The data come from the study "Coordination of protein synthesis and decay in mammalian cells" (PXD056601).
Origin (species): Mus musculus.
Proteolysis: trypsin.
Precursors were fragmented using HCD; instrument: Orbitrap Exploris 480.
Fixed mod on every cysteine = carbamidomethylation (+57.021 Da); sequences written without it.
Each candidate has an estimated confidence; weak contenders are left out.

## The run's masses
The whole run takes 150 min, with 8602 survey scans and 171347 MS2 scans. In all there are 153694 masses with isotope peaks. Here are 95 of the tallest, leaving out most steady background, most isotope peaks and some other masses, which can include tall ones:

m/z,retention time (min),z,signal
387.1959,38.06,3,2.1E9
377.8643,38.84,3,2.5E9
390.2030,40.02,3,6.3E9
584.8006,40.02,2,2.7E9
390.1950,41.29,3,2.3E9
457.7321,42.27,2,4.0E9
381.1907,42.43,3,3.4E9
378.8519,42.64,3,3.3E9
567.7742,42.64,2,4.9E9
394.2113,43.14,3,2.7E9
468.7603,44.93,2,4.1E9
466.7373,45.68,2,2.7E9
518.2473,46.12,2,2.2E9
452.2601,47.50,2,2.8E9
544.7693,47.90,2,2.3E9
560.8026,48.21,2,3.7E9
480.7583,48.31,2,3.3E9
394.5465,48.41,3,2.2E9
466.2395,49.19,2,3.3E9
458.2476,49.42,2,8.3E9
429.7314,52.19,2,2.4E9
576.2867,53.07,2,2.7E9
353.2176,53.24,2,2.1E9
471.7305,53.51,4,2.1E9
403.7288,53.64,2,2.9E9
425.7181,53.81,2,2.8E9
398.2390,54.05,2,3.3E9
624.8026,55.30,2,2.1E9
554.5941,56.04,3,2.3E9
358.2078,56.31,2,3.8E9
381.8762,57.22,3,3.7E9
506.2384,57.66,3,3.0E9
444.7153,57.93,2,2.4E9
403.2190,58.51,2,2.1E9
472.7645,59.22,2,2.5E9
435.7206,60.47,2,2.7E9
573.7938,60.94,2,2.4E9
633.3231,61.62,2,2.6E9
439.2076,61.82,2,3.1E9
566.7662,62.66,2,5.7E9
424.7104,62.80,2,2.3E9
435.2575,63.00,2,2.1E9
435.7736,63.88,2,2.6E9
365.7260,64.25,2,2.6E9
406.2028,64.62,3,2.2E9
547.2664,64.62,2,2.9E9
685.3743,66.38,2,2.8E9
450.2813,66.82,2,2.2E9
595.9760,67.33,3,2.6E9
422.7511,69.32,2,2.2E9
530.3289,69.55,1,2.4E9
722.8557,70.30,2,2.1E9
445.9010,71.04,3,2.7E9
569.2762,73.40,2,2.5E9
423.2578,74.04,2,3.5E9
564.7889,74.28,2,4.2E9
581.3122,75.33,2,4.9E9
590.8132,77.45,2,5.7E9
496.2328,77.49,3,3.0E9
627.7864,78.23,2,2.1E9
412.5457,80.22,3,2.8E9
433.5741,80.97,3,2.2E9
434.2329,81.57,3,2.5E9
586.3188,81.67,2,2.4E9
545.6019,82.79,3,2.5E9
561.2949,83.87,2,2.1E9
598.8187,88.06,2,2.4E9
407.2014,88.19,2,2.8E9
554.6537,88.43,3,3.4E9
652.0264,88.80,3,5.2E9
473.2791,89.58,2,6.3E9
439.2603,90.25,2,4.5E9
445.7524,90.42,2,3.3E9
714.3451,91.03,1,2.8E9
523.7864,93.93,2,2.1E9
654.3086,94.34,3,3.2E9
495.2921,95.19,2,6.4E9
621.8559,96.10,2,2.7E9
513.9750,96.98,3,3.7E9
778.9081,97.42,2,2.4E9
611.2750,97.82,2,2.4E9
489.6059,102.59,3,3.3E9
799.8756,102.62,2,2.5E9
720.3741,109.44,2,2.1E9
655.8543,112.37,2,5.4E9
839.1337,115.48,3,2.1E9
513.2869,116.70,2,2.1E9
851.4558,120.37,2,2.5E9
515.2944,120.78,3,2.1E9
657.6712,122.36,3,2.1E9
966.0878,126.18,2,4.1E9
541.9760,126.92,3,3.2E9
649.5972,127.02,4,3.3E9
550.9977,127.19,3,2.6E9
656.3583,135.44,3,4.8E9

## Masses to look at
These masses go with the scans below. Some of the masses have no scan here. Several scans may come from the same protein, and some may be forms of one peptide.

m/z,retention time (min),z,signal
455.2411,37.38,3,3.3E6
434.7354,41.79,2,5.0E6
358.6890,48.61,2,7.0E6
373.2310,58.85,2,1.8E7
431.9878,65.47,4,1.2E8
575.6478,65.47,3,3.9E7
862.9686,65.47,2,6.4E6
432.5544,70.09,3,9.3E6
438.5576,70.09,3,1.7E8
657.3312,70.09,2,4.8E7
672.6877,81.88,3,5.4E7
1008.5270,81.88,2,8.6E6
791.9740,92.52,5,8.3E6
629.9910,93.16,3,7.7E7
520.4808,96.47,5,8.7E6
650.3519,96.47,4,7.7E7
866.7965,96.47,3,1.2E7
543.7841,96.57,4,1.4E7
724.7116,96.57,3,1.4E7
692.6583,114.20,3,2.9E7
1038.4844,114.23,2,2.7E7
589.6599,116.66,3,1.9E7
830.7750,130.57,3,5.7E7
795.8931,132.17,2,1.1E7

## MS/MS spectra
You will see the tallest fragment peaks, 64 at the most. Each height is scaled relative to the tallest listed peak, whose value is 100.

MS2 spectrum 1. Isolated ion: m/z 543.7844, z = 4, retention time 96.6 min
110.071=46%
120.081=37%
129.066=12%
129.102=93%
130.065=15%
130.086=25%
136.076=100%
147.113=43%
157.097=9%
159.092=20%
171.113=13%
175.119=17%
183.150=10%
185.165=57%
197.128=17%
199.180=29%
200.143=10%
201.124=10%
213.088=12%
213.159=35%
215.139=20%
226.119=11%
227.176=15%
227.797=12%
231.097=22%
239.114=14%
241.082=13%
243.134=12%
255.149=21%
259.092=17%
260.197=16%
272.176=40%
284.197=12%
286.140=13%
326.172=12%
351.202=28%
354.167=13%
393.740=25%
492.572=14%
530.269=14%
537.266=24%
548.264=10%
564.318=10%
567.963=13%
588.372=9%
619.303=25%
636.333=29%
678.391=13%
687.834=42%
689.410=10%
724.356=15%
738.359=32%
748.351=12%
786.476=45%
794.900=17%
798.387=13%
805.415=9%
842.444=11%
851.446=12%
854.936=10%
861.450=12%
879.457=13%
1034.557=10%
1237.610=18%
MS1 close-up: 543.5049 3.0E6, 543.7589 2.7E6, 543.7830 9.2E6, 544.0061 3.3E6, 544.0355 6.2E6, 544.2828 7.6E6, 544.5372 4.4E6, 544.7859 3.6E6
Leading candidate: EEIVLLTHGDSVDKVADGFK (very strong, 99%)
Annotated peaks: {"y1 +K": 147.113, "y3 +GF": 351.202, "y5 +AD": 537.266, "y6 +V": 636.333, "y8 +DK": 879.457, "y12": 1237.610, "y12++": 619.303, "y13++ +H": 687.834, "y14++ +T": 738.359, "y14+++": 492.572, "y15++ +L": 794.900, "y15+++": 530.269, "y16++ +L": 851.446, "y16+++": 567.963, "b2 +EE": 259.092, "y1-H2O": 129.102, "y1-NH3": 130.086, "y8-H2O": 861.450, "y16-H2O++": 842.444, "b2-H2O": 241.082, "b3-H2O": 354.167, "a2": 231.097, "int(VAD)": 286.140, "imm H": 110.071, "imm F": 120.081}

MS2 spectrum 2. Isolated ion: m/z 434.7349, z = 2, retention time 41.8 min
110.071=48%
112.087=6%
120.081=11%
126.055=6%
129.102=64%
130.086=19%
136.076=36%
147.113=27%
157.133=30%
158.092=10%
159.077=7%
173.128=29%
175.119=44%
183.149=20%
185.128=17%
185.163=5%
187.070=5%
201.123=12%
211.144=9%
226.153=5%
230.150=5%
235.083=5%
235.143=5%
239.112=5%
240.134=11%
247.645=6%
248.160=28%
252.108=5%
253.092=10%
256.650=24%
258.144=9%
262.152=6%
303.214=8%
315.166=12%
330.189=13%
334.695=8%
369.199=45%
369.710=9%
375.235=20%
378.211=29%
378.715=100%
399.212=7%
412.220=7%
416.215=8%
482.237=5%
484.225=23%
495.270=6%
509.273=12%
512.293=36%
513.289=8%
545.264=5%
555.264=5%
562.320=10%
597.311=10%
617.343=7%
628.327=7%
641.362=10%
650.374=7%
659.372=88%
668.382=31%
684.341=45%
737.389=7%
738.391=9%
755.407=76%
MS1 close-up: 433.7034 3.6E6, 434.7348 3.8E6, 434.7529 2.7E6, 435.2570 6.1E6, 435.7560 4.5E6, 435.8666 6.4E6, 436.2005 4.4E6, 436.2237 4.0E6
Leading candidate: LASLDGHR (very strong, 98%)
Annotated peaks: {"y1 +R": 175.119, "y3 +GH": 369.199, "y4 +D": 484.225, "y5 +L": 597.311, "y6 +S": 684.341, "b2 +LA": 185.128, "y1-NH3": 158.092, "a2": 157.133, "imm H": 110.071, "imm R-NH3": 112.087}

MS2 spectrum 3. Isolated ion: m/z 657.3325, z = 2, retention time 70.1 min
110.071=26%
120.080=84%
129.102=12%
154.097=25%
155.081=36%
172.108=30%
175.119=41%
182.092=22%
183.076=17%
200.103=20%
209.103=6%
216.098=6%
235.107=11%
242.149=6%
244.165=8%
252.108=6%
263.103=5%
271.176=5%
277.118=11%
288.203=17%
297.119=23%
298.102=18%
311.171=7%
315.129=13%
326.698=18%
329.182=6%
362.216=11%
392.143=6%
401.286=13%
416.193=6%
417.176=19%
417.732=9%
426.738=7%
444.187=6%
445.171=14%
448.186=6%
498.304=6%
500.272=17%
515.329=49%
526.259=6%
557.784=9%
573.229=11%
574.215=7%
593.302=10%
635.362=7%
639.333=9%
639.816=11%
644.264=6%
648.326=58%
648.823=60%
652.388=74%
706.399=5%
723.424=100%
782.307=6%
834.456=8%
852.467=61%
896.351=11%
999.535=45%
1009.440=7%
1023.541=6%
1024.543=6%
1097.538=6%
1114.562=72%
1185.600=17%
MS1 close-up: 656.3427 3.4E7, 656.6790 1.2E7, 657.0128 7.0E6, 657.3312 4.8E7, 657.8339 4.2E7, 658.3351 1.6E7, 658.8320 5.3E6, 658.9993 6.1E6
Leading candidate: QADFEAHNILR (very strong, 99%)
Annotated peaks: {"y1 +R": 175.119, "y2 +L": 288.203, "y3 +I": 401.286, "y4 +N": 515.329, "y5 +H": 652.388, "y5++": 326.698, "y6 +A": 723.424, "y6++": 362.216, "y7 +E": 852.467, "y7++": 426.738, "y8 +F": 999.535, "y8++": 500.272, "y9 +D": 1114.562, "y9++": 557.784, "y10 +A": 1185.600, "y10++": 593.302, "b2 +QA": 200.103, "b3 +D": 315.129, "y2-NH3": 271.176, "y4-NH3": 498.304, "y5-NH3": 635.362, "y6-NH3": 706.399, "y7-H2O": 834.456, "y7-H2O++": 417.732, "y9-NH3": 1097.538, "b2-H2O": 182.092, "b2-NH3": 183.076, "b3-H2O": 297.119, "b3-NH3": 298.102, "b4-H2O": 444.187, "b4-NH3": 445.171, "b5-H2O": 573.229, "b5-NH3": 574.215, "b6-H2O": 644.264, "b7-NH3": 782.307, "b8-NH3": 896.351, "b8-H2O++": 448.186, "b9-NH3": 1009.440, "a2": 172.108, "p-H2O++": 648.326, "p-NH3++": 648.823, "int(AH)": 209.103, "int(DF-CO)": 235.107, "int(HN)": 252.108, "int(DF)": 263.103, "int(FE)": 277.118, "int(DFE)": 392.143, "imm H": 110.071, "imm F": 120.080}

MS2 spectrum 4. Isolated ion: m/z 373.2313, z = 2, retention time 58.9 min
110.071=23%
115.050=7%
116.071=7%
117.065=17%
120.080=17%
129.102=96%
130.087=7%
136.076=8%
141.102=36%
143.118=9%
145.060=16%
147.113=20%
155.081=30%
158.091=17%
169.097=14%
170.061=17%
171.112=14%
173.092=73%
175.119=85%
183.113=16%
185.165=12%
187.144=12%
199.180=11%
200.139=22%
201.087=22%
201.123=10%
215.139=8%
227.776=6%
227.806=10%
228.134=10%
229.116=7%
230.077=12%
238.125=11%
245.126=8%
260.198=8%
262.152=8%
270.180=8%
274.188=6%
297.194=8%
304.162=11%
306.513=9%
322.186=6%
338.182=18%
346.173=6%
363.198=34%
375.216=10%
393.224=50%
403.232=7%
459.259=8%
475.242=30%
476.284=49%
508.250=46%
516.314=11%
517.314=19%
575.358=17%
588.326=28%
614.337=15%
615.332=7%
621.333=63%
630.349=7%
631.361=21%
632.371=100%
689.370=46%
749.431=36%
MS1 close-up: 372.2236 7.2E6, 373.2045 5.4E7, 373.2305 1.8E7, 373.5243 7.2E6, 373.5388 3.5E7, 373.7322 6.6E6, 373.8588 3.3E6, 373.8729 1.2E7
Leading candidate: LGVLTSR (strong, 90%)
Annotated peaks: {"y1 +R": 175.119, "y2 +S": 262.152, "y3 +T": 363.198, "y4 +L": 476.284, "y5 +V": 575.358, "y6 +G": 632.371, "b2 +LG": 171.112, "b3 +V": 270.180, "y1-NH3": 158.091, "y2-NH3": 245.126, "y3-NH3": 346.173, "y4-NH3": 459.259, "a2": 143.118}

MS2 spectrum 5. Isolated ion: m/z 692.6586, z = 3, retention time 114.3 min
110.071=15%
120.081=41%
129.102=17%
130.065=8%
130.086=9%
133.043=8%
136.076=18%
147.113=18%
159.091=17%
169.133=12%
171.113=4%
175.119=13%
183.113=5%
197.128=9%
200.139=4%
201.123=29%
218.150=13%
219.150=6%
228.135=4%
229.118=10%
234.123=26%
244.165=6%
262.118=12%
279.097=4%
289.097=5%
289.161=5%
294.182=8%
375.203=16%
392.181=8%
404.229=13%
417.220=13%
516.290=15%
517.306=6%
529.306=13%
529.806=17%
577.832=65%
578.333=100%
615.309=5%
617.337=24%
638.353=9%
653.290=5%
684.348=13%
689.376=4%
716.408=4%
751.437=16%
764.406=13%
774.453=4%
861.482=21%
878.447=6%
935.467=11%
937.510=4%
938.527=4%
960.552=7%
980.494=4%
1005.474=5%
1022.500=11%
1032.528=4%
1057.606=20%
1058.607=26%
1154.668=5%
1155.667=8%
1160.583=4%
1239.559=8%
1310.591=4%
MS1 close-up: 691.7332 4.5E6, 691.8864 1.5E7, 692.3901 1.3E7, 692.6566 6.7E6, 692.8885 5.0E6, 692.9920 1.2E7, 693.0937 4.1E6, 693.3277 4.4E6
Leading candidate: NFLYDIAGCSGNFTVQNR (very strong, 99%)
Annotated peaks: {"y1 +R": 175.119, "y2 +N": 289.161, "y3 +Q": 417.220, "y4 +V": 516.290, "y5 +T": 617.337, "y6 +F": 764.406, "y7 +N": 878.447, "y8 +G": 935.467, "y9 +S": 1022.500, "y11 +GC": 1239.559, "y12 +A": 1310.591, "b2 +NF": 262.118, "b3 +L": 375.203, "b5 +YD": 653.290, "y9-NH3": 1005.474, "a2": 234.123, "int(AGC)": 289.097, "int(LYD)": 392.181, "imm F": 120.081, "imm C(cam)": 133.043, "imm Y": 136.076}
Likely also present: DLPPVSGSIIWAK, 2+, precursor 691.89. Ions: y1 147.113, y2 218.150, b2 229.118, y3 404.229, y7 774.453, y8 861.482, y9 960.552, y10 1057.606

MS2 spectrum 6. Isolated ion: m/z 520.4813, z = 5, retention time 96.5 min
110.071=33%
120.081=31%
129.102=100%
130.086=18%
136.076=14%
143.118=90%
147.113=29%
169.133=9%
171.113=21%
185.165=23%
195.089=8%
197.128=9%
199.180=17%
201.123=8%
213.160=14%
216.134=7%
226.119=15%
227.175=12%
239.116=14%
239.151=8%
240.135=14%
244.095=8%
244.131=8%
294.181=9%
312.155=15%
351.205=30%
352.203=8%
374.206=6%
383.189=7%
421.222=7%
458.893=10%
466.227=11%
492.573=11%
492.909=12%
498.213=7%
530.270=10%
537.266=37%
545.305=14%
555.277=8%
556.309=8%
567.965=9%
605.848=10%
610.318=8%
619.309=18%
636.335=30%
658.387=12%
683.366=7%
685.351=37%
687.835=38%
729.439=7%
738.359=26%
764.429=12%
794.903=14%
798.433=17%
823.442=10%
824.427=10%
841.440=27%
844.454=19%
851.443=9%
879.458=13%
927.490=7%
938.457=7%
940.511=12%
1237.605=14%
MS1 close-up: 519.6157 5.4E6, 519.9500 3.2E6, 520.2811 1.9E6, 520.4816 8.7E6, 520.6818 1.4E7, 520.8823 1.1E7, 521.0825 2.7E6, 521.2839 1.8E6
Compared with scan 1, this peptide measures about 426.26 Da heavier. Recurring here: that scan's y12++, y13++, y14++, y14+++, y15++, y15+++, y16++ and y16+++. Shifted by that mass: that scan's b2 to 685.351 (b6 here).
Leading candidate: GLQKEEIVLLTHGDSVDKVADGFK (very strong, 99%)
Annotated peaks: {"y1 +K": 147.113, "y2 +F": 294.181, "y3 +G": 351.205, "y4 +D": 466.227, "y5 +A": 537.266, "y6 +V": 636.335, "y7 +K": 764.429, "y8 +D": 879.458, "y12": 1237.605, "y12++": 619.309, "y13++ +H": 687.835, "y13+++": 458.893, "y14++ +T": 738.359, "y14+++": 492.573, "y15++ +L": 794.903, "y15+++": 530.270, "y16++ +L": 851.443, "y16+++": 567.965, "b2 +GL": 171.113, "b5 +QKE": 556.309, "b6 +E": 685.351, "b7 +I": 798.433, "y1-H2O": 129.102, "y1-NH3": 130.086, "y7-NH3++": 374.206, "a2": 143.118, "int(IV-CO)": 185.165, "int(HG)": 195.089, "int(LL-CO)": 199.180, "int(IV)": 213.160, "int(LL)": 227.175, "int(TH)": 239.116, "int(ADG)": 244.095, "imm H": 110.071, "imm F": 120.081, "y14+++ iso1": 492.909}

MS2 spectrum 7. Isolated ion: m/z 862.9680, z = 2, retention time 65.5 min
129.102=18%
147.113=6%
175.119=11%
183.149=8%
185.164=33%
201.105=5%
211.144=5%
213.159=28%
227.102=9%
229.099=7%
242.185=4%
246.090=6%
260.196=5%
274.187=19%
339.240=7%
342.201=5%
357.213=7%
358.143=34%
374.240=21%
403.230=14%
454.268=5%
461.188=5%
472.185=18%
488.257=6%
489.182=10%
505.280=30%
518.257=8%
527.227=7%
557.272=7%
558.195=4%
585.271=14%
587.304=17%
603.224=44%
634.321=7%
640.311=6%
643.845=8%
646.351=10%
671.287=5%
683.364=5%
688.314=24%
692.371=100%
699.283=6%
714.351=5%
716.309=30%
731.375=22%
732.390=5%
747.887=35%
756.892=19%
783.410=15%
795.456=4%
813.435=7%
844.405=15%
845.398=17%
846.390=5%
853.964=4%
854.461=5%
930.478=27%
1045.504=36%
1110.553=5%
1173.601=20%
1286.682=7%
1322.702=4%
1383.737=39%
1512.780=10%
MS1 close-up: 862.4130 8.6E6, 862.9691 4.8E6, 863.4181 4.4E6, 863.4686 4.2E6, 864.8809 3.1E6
Leading candidate: VIEPLKDFHKDEVR (very strong, 99%)
Annotated peaks: {"y1 +R": 175.119, "y2 +V": 274.187, "y3 +E": 403.230, "y4 +D": 518.257, "y5 +K": 646.351, "y6 +H": 783.410, "y7 +F": 930.478, "y8 +D": 1045.504, "y9 +K": 1173.601, "y9++": 587.304, "y10 +L": 1286.682, "y10++": 643.845, "y11 +P": 1383.737, "y11++": 692.371, "y12 +E": 1512.780, "y12++": 756.892, "y13++ +I": 813.435, "b2 +VI": 213.159, "b3 +E": 342.201, "b7": 795.456, "b11": 1322.702, "y11-H2O++": 683.364, "y12-H2O++": 747.887, "a2": 185.164, "p-H2O++": 853.964, "p-NH3++": 854.461, "int(PL-CO)": 183.149, "int(PL)": 211.144, "int(EP)": 227.102, "int(LK)": 242.185, "int(PLK)": 339.240, "int(LKD)": 357.213, "int(PLKD)": 454.268}

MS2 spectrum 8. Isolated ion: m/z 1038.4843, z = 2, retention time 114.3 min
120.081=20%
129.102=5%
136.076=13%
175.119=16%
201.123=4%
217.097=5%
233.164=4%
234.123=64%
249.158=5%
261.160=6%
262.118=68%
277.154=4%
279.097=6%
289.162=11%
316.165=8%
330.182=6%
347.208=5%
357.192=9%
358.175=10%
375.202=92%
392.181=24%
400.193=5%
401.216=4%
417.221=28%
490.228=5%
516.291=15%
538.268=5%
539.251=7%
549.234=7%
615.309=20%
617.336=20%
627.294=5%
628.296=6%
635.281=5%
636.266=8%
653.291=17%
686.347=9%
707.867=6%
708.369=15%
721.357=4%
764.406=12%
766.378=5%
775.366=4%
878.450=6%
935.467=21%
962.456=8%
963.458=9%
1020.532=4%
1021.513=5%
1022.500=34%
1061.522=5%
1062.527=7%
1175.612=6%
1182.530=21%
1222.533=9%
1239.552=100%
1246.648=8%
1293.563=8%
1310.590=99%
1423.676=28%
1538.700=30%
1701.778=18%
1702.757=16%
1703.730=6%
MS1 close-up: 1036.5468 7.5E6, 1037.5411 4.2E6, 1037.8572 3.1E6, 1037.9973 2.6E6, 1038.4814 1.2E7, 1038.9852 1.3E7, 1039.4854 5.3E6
Same neutral mass as scan 5, at another charge and at about the same time. Recurring here: that scan's y4, y5, y6, y7, y8, y9, y11 and y12.
Leading candidate: NFLYDIAGCSGNFTVQNR (very strong, 99%)
Annotated peaks: {"y1 +R": 175.119, "y2 +N": 289.162, "y3 +Q": 417.221, "y4 +V": 516.291, "y5 +T": 617.336, "y6 +F": 764.406, "y7 +N": 878.450, "y8 +G": 935.467, "y9 +S": 1022.500, "y10 +C": 1182.530, "y11 +G": 1239.552, "y12 +A": 1310.590, "y13 +I": 1423.676, "y14 +D": 1538.700, "y15 +Y": 1701.778, "b2 +NF": 262.118, "b3 +L": 375.202, "b4 +Y": 538.268, "b5 +D": 653.291, "b6 +I": 766.378, "y3-NH3": 400.193, "y11-NH3": 1222.533, "y12-NH3": 1293.563, "b3-H2O": 357.192, "b3-NH3": 358.175, "b5-H2O": 635.281, "b5-NH3": 636.266, "a2": 234.123, "a3": 347.208, "int(TV)": 201.123, "int(FL-CO)": 233.164, "int(LY-CO)": 249.158, "int(FL)": 261.160, "int(LY)": 277.154, "int(YD)": 279.097, "int(LYD)": 392.181, "int(FLYD)": 539.251, "imm F": 120.081, "imm Y": 136.076}

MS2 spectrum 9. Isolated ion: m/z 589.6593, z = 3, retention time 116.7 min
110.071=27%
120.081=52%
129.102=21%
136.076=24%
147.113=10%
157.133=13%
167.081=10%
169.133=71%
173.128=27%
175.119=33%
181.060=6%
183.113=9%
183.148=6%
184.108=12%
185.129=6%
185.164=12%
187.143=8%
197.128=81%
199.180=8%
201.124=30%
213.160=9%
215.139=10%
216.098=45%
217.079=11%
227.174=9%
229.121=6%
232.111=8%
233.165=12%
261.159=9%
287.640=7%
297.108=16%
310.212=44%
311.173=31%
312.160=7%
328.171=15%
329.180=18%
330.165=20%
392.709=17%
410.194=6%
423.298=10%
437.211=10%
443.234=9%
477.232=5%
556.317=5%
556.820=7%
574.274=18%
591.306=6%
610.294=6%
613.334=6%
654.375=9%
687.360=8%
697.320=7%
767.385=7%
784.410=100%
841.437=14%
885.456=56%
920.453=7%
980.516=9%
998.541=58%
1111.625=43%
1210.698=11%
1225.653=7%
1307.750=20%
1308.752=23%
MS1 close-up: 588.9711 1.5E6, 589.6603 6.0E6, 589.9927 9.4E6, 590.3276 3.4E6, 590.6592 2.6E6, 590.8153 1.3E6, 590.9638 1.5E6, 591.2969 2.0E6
Leading candidate: ISQMPVILTPLHFDR (very strong, 99%)
Annotated peaks: {"y1 +R": 175.119, "y3 +FD": 437.211, "y4 +H": 574.274, "y4++": 287.640, "y5 +L": 687.360, "y6 +P": 784.410, "y6++": 392.709, "y7 +T": 885.456, "y7++": 443.234, "y8 +L": 998.541, "y9 +I": 1111.625, "y9++": 556.317, "y10 +V": 1210.698, "y11 +P": 1307.750, "y11++": 654.375, "b2 +IS": 201.124, "b3 +Q": 329.180, "y6-NH3": 767.385, "b2-H2O": 183.113, "b3-H2O": 311.173, "a2": 173.128, "int(PV-CO)": 169.133, "int(VI-CO)": 185.164, "int(LT-CO)": 187.143, "int(PV)": 197.128, "int(IL-CO)": 199.180, "int(VI)": 213.160, "int(LT)": 215.139, "int(SQ)": 216.098, "int(IL)": 227.174, "int(PVI)": 310.212, "int(MPV)": 328.171, "int(PVIL)": 423.298, "int(PLHFD)": 610.294, "imm H": 110.071, "imm F": 120.081, "y9++ iso1": 556.820, "y11 iso1": 1308.752}

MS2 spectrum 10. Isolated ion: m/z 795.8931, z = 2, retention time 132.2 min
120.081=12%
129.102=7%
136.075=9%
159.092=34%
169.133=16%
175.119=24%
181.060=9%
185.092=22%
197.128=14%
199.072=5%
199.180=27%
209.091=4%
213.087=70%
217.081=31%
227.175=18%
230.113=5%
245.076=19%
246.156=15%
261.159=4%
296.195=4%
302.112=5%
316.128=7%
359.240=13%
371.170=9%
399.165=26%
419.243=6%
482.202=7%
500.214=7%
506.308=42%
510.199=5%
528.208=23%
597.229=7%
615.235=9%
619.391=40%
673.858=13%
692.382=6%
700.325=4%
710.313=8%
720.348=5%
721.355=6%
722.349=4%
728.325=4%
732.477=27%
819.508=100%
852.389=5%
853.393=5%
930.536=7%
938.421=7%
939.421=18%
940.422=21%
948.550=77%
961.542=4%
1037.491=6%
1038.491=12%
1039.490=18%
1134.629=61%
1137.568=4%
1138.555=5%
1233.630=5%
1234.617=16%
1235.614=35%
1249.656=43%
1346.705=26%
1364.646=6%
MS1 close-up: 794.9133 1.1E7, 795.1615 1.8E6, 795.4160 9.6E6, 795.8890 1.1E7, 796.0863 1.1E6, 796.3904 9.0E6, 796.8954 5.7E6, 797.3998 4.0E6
Leading candidate: DEPDWESLIFLAR (very strong, 99%)
Annotated peaks: {"y1 +R": 175.119, "y2 +A": 246.156, "y3 +L": 359.240, "y4 +F": 506.308, "y5 +I": 619.391, "y6 +L": 732.477, "y7 +S": 819.508, "y8 +E": 948.550, "y9 +W": 1134.629, "y10 +D": 1249.656, "y11 +P": 1346.705, "y11++": 673.858, "b2 +DE": 245.076, "y8-H2O": 930.536, "a2": 217.081, "int(PD-CO)": 185.092, "int(LI-CO)": 199.180, "int(PD)": 213.087, "int(LI)": 227.175, "int(IF)": 261.159, "int(DW)": 302.112, "int(WE)": 316.128, "int(PDW)": 399.165, "int(EPDW)": 528.208, "int(PDWES)": 615.235, "int(PDWESL)": 728.325, "imm F": 120.081, "imm W": 159.092}

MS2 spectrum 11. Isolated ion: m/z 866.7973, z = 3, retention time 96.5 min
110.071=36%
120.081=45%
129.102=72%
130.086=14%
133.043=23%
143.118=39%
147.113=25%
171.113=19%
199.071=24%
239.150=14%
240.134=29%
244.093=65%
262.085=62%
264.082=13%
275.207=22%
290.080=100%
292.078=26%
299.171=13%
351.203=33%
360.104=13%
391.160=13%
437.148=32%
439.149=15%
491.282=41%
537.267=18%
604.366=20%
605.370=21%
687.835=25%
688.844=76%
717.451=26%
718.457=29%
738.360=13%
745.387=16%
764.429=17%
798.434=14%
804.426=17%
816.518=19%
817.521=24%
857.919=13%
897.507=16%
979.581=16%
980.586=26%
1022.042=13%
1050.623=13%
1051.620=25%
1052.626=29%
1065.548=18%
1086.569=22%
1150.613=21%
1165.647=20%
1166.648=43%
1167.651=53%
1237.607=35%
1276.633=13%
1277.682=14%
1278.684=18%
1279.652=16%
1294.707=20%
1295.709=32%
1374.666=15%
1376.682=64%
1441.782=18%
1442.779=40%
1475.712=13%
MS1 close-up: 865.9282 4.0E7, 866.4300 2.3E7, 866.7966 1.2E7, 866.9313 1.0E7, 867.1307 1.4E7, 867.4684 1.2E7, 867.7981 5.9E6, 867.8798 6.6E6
The same neutral mass as scan 6, in a different charge state and at about the same time. Recurring here: that scan's b7, y1, y3, y5, y7, y12, y13++ and y14++.
Leading candidate: GLQKEEIVLLTHGDSVDKVADGFK (very strong, 99%)
Annotated peaks: {"y1 +K": 147.113, "y3 +GF": 351.203, "y5 +AD": 537.267, "y7 +KV": 764.429, "y10 +SVD": 1065.548, "y12 +GD": 1237.607, "y13 +H": 1374.666, "y13++": 687.835, "y14 +T": 1475.712, "y14++": 738.360, "y19++": 1022.042, "y20++ +E": 1086.569, "y21++ +K": 1150.613, "b2 +GL": 171.113, "b3 +Q": 299.171, "b7": 798.434, "b8 +V": 897.507, "y1-H2O": 129.102, "y1-NH3": 130.086, "a2": 143.118, "int(ADG)": 244.093, "int(ADGF)": 391.160, "imm H": 110.071, "imm F": 120.081}
Likely also present: CEFQDAYVLLSEKK, 2+, precursor 865.43. Ions: y2 275.207, b2 290.080, b3 437.148, y4 491.282, y5 604.366, y6 717.451, y7 816.518, y8 979.581, y9 1050.623, y10 1165.647

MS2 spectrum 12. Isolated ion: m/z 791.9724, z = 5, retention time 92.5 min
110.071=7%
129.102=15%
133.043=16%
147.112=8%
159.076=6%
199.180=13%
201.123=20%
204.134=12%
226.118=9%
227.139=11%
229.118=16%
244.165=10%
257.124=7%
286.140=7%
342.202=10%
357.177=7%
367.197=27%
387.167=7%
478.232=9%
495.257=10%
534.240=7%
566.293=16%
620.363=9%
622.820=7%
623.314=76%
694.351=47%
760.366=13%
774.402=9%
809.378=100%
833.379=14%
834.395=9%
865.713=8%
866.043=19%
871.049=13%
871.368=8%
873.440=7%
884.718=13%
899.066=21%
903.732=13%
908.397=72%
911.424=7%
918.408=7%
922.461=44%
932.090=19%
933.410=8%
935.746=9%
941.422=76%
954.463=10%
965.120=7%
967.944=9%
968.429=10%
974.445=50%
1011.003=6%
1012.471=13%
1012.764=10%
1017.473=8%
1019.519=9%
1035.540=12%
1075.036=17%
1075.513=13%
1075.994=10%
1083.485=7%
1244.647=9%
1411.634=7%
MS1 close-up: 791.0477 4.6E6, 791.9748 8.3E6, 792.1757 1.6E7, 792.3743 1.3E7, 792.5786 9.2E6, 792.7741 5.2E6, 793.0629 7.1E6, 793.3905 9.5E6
Leading candidate: (ac)-ALCNGDSKPENAGGDLKDGSHHYEGAVVILDAGAQYGK (strong, 90%)
Annotated peaks: {"y1 +K": 147.112, "y2 +G": 204.134, "y3 +Y": 367.197, "y4 +Q": 495.257, "y5 +A": 566.293, "y6 +G": 623.314, "y7 +A": 694.351, "y8 +D": 809.378, "y9 +L": 922.461, "y10 +I": 1035.540, "b2 +(ac)-AL": 227.139, "b3 +C": 387.167, "b21++": 1083.485, "b24+++ +HYE": 865.713, "b25+++ +G": 884.718, "b26+++ +A": 908.397, "b27++ +V": 1411.634, "b27+++": 941.422, "b28+++ +V": 974.445, "y1-H2O": 129.102, "y4-NH3": 478.232, "b8-NH3": 871.368, "int(DL-CO)": 201.123, "int(DL)": 229.118, "int(GAQ)": 257.124, "int(GDL)": 286.140, "int(ILD)": 342.202, "int(EGAV)": 357.177, "imm H": 110.071, "imm C(cam)": 133.043, "b24+++ iso1": 866.043}

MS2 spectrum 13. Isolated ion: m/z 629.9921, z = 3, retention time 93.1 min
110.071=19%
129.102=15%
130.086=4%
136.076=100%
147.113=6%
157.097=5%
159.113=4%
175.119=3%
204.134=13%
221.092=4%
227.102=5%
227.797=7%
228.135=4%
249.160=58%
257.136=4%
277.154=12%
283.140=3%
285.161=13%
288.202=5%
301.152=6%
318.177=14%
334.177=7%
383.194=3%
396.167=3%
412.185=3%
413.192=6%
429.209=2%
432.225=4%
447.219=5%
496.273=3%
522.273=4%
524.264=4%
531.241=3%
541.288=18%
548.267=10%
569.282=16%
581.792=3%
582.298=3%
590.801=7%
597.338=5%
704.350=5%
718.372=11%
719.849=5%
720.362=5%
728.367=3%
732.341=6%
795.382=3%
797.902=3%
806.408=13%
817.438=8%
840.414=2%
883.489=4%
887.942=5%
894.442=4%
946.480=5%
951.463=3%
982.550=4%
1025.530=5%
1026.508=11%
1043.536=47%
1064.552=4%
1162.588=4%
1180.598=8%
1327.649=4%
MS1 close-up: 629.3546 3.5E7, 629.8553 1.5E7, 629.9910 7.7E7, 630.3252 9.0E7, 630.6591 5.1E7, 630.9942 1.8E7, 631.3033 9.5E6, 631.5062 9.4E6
Leading candidate: LYGVQFHPEVGLTENGK (very strong, 99%)
Annotated peaks: {"y1 +K": 147.113, "y2 +G": 204.134, "y3 +N": 318.177, "y4 +E": 447.219, "y5 +T": 548.267, "y7 +GL": 718.372, "y8 +V": 817.438, "y9 +E": 946.480, "y10 +P": 1043.536, "y10++": 522.273, "y11 +H": 1180.598, "y11++": 590.801, "y13++ +QF": 728.367, "y15++ +GV": 806.408, "y16++ +Y": 887.942, "b2 +LY": 277.154, "b3 +G": 334.177, "y1-H2O": 129.102, "y1-NH3": 130.086, "y3-NH3": 301.152, "y4-H2O": 429.209, "y5-NH3": 531.241, "y10-H2O": 1025.530, "y10-NH3": 1026.508, "y11-H2O": 1162.588, "y11-H2O++": 581.792, "y13-NH3++": 719.849, "y15-NH3++": 797.902, "a2": 249.160, "int(GV)": 157.097, "int(YG)": 221.092, "int(PE)": 227.102, "int(VQ)": 228.135, "int(PEVG)": 383.194, "int(QFH)": 413.192, "int(GVQF)": 432.225, "int(PEVGL)": 496.273, "imm H": 110.071, "imm Y": 136.076, "y11-H2O++ iso1": 582.298}

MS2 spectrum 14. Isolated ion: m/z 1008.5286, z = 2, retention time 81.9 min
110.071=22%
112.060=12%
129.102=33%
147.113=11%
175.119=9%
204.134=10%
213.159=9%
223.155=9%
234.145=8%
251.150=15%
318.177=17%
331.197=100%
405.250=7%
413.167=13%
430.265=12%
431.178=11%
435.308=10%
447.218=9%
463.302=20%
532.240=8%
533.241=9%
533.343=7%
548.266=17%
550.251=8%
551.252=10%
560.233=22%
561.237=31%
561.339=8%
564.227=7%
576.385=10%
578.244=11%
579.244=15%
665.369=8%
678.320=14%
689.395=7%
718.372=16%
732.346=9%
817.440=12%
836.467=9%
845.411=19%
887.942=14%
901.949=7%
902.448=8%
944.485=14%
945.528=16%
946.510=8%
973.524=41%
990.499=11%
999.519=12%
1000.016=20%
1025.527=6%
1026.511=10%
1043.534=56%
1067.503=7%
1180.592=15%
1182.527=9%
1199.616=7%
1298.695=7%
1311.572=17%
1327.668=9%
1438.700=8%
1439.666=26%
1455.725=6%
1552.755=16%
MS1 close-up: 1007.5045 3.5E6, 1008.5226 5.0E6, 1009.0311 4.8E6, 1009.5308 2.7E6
Relative to scan 13, the neutral mass is about 128.09 Da heavier. Shared peaks include scan 13's y3, y4, y5, y7, y8, y10, y11 and y16++. Moved by the same mass: that scan's b2 to 405.250 (b3 here).
Leading candidate: KLYGVQFHPEVGLTENGK (very strong, 99%)
Annotated peaks: {"y1 +K": 147.113, "y2 +G": 204.134, "y3 +N": 318.177, "y4 +E": 447.218, "y5 +T": 548.266, "y7 +GL": 718.372, "y8 +V": 817.440, "y10 +PE": 1043.534, "y11 +H": 1180.592, "y12 +F": 1327.668, "y13 +Q": 1455.725, "y16++ +YGV": 887.942, "y17++ +L": 944.485, "b3 +KLY": 405.250, "b5 +GV": 561.339, "b6 +Q": 689.395, "b7 +F": 836.467, "b8 +H": 973.524, "b10 +PE": 1199.616, "b11 +V": 1298.695, "y1-H2O": 129.102, "y10-H2O": 1025.527, "y10-NH3": 1026.511, "y13-NH3": 1438.700, "a5": 533.343, "a8": 945.528, "p-H2O++": 999.519, "p-NH3++": 1000.016, "imm H": 110.071}

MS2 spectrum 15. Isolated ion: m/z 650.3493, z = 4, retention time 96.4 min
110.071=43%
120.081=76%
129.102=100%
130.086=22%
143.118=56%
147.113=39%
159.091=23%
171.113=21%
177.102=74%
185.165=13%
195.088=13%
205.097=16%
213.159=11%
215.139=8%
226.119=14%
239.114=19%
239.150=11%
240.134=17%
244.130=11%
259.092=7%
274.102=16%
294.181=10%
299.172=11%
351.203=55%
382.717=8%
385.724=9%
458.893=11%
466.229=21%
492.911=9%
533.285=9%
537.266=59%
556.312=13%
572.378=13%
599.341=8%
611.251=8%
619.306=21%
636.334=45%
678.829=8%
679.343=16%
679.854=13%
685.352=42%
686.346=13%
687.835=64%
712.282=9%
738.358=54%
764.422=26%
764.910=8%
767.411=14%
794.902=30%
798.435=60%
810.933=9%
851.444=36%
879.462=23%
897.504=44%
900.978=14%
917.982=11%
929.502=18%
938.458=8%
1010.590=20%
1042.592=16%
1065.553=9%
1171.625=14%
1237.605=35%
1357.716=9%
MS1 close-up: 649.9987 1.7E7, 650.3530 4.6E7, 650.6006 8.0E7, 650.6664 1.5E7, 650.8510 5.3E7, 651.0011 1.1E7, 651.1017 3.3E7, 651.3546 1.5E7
Same neutral mass as scan 11, in a different charge state and at about the same time. Shared peaks include scan 11's b8, y1, y3, y5, y10, y12, y13++ and y14++.
Leading candidate: GLQKEEIVLLTHGDSVDKVADGFK (very strong, 99%)
Annotated peaks: {"y1 +K": 147.113, "y2 +F": 294.181, "y3 +G": 351.203, "y4 +D": 466.229, "y5 +A": 537.266, "y6 +V": 636.334, "y7++ +K": 382.717, "y8 +D": 879.462, "y10 +SV": 1065.553, "y10++": 533.285, "y12 +GD": 1237.605, "y12++": 619.306, "y13++ +H": 687.835, "y13+++": 458.893, "y14++ +T": 738.358, "y15++ +L": 794.902, "y16++ +L": 851.444, "y17++ +V": 900.978, "b2 +GL": 171.113, "b3 +Q": 299.172, "b5 +KE": 556.312, "b6 +E": 685.352, "b7 +I": 798.435, "b8 +V": 897.504, "b9 +L": 1010.590, "b14++": 767.411, "b15++ +S": 810.933, "b17++ +VD": 917.982, "y1-H2O": 129.102, "y1-NH3": 130.086, "y13-H2O++": 678.829, "a2": 143.118, "int(GF-CO)": 177.102, "int(IV-CO)": 185.165, "int(HG)": 195.088, "int(GF)": 205.097, "int(IV)": 213.159, "int(LT)": 215.139, "int(TH)": 239.114, "int(DK)": 244.130, "int(EE)": 259.092, "imm H": 110.071, "imm F": 120.081}

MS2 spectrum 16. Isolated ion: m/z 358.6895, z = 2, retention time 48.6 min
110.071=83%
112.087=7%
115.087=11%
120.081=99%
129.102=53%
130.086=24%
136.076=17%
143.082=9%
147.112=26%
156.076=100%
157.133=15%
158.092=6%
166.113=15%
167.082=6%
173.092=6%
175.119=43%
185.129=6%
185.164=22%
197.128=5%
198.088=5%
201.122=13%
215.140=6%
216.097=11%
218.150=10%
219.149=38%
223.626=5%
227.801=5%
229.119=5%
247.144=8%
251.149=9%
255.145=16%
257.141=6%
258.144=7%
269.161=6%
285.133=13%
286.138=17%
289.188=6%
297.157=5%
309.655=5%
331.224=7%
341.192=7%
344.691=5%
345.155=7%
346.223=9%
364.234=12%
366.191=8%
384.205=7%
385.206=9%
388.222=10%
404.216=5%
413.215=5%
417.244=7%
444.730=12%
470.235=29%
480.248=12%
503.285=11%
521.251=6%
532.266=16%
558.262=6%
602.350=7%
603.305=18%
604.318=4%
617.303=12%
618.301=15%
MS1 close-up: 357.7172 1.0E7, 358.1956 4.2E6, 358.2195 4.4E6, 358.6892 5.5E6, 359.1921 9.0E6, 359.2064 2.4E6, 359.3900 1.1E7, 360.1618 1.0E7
Leading candidate: VFGGTVH (strong, 95%)
Annotated peaks: {"y1 +H": 156.076, "y2 +V": 255.145, "y4 +GT": 413.215, "y5 +G": 470.235, "y6 +F": 617.303, "b2 +VF": 247.144, "a2": 219.149, "int(GGT-H2O)": 198.088, "int(GGT)": 216.097, "int(GTV)": 258.144, "imm H": 110.071, "imm F": 120.081}

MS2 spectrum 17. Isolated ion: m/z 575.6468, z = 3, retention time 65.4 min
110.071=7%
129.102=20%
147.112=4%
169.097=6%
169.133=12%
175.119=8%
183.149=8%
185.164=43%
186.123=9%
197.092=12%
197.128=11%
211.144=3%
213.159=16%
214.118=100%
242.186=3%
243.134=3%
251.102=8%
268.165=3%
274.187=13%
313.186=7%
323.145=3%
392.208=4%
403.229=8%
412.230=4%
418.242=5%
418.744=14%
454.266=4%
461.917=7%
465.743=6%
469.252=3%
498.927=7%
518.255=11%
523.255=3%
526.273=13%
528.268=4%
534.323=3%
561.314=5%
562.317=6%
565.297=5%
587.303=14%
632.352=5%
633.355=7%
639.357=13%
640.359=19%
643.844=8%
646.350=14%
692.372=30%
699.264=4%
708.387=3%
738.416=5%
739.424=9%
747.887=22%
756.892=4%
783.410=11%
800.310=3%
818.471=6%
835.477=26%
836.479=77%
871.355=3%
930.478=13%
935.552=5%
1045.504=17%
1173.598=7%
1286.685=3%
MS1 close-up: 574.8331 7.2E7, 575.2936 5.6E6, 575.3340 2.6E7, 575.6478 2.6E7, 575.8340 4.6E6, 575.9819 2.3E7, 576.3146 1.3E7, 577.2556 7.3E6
The same neutral mass as scan 7, in a different charge state and at about the same time. Shared peaks include that scan's y7, y8, y9, y9++, y10, y10++, y11++ and y12++.
Leading candidate: VIEPLKDFHKDEVR (very strong, 99%)
Annotated peaks: {"y1 +R": 175.119, "y2 +V": 274.187, "y3 +E": 403.229, "y4 +D": 518.255, "y5 +K": 646.350, "y6 +H": 783.410, "y6++": 392.208, "y7 +F": 930.478, "y7++": 465.743, "y8 +D": 1045.504, "y8++": 523.255, "y9 +K": 1173.598, "y9++": 587.303, "y10 +L": 1286.685, "y10++": 643.844, "y11++ +P": 692.372, "y11+++": 461.917, "y12++ +E": 756.892, "b2 +VI": 213.159, "y12-H2O++": 747.887, "b5-H2O": 534.323, "a2": 185.164, "int(PLKD)": 454.266, "imm H": 110.071}
Likely also present: VNVPVIGGHAGK, 2+, precursor 574.33. Ions: y1 147.112, b2 214.118, b3 313.186, y4 412.230, y5 469.252, y6 526.273, y7 639.357, y9 835.477

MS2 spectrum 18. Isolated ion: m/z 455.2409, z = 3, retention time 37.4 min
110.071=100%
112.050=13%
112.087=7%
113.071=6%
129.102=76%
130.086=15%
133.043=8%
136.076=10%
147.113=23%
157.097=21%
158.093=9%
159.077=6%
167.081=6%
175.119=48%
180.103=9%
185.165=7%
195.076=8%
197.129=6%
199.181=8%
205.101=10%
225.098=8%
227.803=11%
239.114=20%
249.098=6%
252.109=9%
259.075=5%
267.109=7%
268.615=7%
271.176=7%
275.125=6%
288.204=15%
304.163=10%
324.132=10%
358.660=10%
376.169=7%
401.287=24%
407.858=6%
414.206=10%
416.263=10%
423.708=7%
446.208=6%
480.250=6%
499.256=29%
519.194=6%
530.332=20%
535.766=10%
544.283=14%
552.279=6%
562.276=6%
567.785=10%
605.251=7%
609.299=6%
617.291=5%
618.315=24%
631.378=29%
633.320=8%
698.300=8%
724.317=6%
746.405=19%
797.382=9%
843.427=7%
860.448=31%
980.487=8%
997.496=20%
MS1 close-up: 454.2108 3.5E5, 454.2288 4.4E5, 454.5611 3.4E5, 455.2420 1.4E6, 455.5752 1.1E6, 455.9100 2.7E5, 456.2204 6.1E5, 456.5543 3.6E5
Leading candidate: KTHHNDTELIR (very strong, 99%)
Annotated peaks: {"y1 +R": 175.119, "y2 +I": 288.204, "y3 +L": 401.287, "y4 +E": 530.332, "y5 +T": 631.378, "y6 +D": 746.405, "y7 +N": 860.448, "y8 +H": 997.496, "y8++": 499.256, "y9++ +H": 567.785, "b5": 618.315, "y1-NH3": 158.093, "y2-NH3": 271.176, "y7-NH3": 843.427, "y8-NH3": 980.487, "y10-H2O++": 609.299, "b6-NH3++": 358.660, "int(TH)": 239.114, "int(HN)": 252.109, "int(HH)": 275.125, "imm H": 110.071, "imm R-NH3": 112.087}

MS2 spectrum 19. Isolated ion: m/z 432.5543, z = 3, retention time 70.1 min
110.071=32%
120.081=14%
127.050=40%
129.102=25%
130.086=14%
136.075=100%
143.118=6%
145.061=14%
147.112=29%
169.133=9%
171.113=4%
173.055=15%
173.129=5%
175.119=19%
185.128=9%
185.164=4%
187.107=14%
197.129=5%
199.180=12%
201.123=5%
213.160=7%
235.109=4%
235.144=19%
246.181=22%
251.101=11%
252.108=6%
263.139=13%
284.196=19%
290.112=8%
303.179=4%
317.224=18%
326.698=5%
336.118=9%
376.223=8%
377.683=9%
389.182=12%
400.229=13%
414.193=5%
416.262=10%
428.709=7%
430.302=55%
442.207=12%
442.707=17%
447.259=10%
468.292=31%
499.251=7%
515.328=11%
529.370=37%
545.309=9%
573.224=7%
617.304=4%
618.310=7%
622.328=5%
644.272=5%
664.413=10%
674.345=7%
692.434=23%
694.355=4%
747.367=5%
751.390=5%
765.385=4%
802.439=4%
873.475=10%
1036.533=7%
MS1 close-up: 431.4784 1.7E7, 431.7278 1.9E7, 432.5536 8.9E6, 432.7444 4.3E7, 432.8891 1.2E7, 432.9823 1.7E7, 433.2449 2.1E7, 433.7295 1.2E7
Leading candidate: QAD(-h2o)FEAHNILR (very weak, 15%) or QADFE(-h2o)AHNILR (very weak, 10%)
Localization is not certain.
Annotated peaks, taking the likeliest candidate: {"y1 +R": 175.119, "y4 +NIL": 515.328, "y5++ +H": 326.698, "b5": 573.224, "b6 +A": 644.272, "imm H": 110.071, "imm F": 120.081}

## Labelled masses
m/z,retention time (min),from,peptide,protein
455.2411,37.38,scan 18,KTHHNDTELIR,Gmps
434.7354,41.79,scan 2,LASLDGHR,Dcaf13
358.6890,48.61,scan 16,VFGGTVH,Gmps
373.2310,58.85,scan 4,LGVLTSR,Dcaf13 (or a close relative)
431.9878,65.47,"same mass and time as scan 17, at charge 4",VIEPLKDFHKDEVR,Gmps
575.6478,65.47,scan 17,VIEPLKDFHKDEVR,Gmps
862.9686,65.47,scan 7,VIEPLKDFHKDEVR,Gmps
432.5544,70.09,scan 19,QAD(-h2o)FEAHNILR (only a guess),"Gmps, if the peptide is right"
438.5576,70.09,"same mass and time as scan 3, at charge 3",QADFEAHNILR,Gmps
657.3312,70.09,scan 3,QADFEAHNILR,Gmps
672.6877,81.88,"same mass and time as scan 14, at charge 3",KLYGVQFHPEVGLTENGK,Gmps
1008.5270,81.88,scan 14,KLYGVQFHPEVGLTENGK,Gmps
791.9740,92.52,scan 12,(ac)-ALCNGDSKPENAGGDLKDGSHHYEGAVVILDAGAQYGK,Gmps
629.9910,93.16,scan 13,LYGVQFHPEVGLTENGK,Gmps
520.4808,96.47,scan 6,GLQKEEIVLLTHGDSVDKVADGFK,Gmps
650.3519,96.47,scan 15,GLQKEEIVLLTHGDSVDKVADGFK,Gmps
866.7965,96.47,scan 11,GLQKEEIVLLTHGDSVDKVADGFK,Gmps
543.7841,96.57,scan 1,EEIVLLTHGDSVDKVADGFK,Gmps
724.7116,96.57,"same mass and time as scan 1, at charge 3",EEIVLLTHGDSVDKVADGFK,Gmps
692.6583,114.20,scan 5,NFLYDIAGCSGNFTVQNR,Gmps
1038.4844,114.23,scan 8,NFLYDIAGCSGNFTVQNR,Gmps
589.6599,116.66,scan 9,ISQMPVILTPLHFDR,Gmps
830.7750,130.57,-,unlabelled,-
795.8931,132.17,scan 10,DEPDWESLIFLAR,Gmps

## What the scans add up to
- Scans 1, 3, 5, 6, 7, 8, 9, 10, 11, 12, 13, 14, 15, 16, 17 and 18: 12 peptides of GMP synthase [glutamine-hydrolyzing] (Gmps, Q3THK7). These scans cover residues 2-39, 113-119, 142-165, 183-200, 205-222, 389-399, 407-420, 536-548, 590-600 and 608-622 of its 693 residues. Scan 19 may belong here too.
- Scans 2 and 4: 2 peptides of DDB1- and CUL4-associated factor 13 (Dcaf13, Q6PAC3). These scans cover residues 59-66 and 360-366 of its 445 residues. 1 of the peptides could also come from a close relative.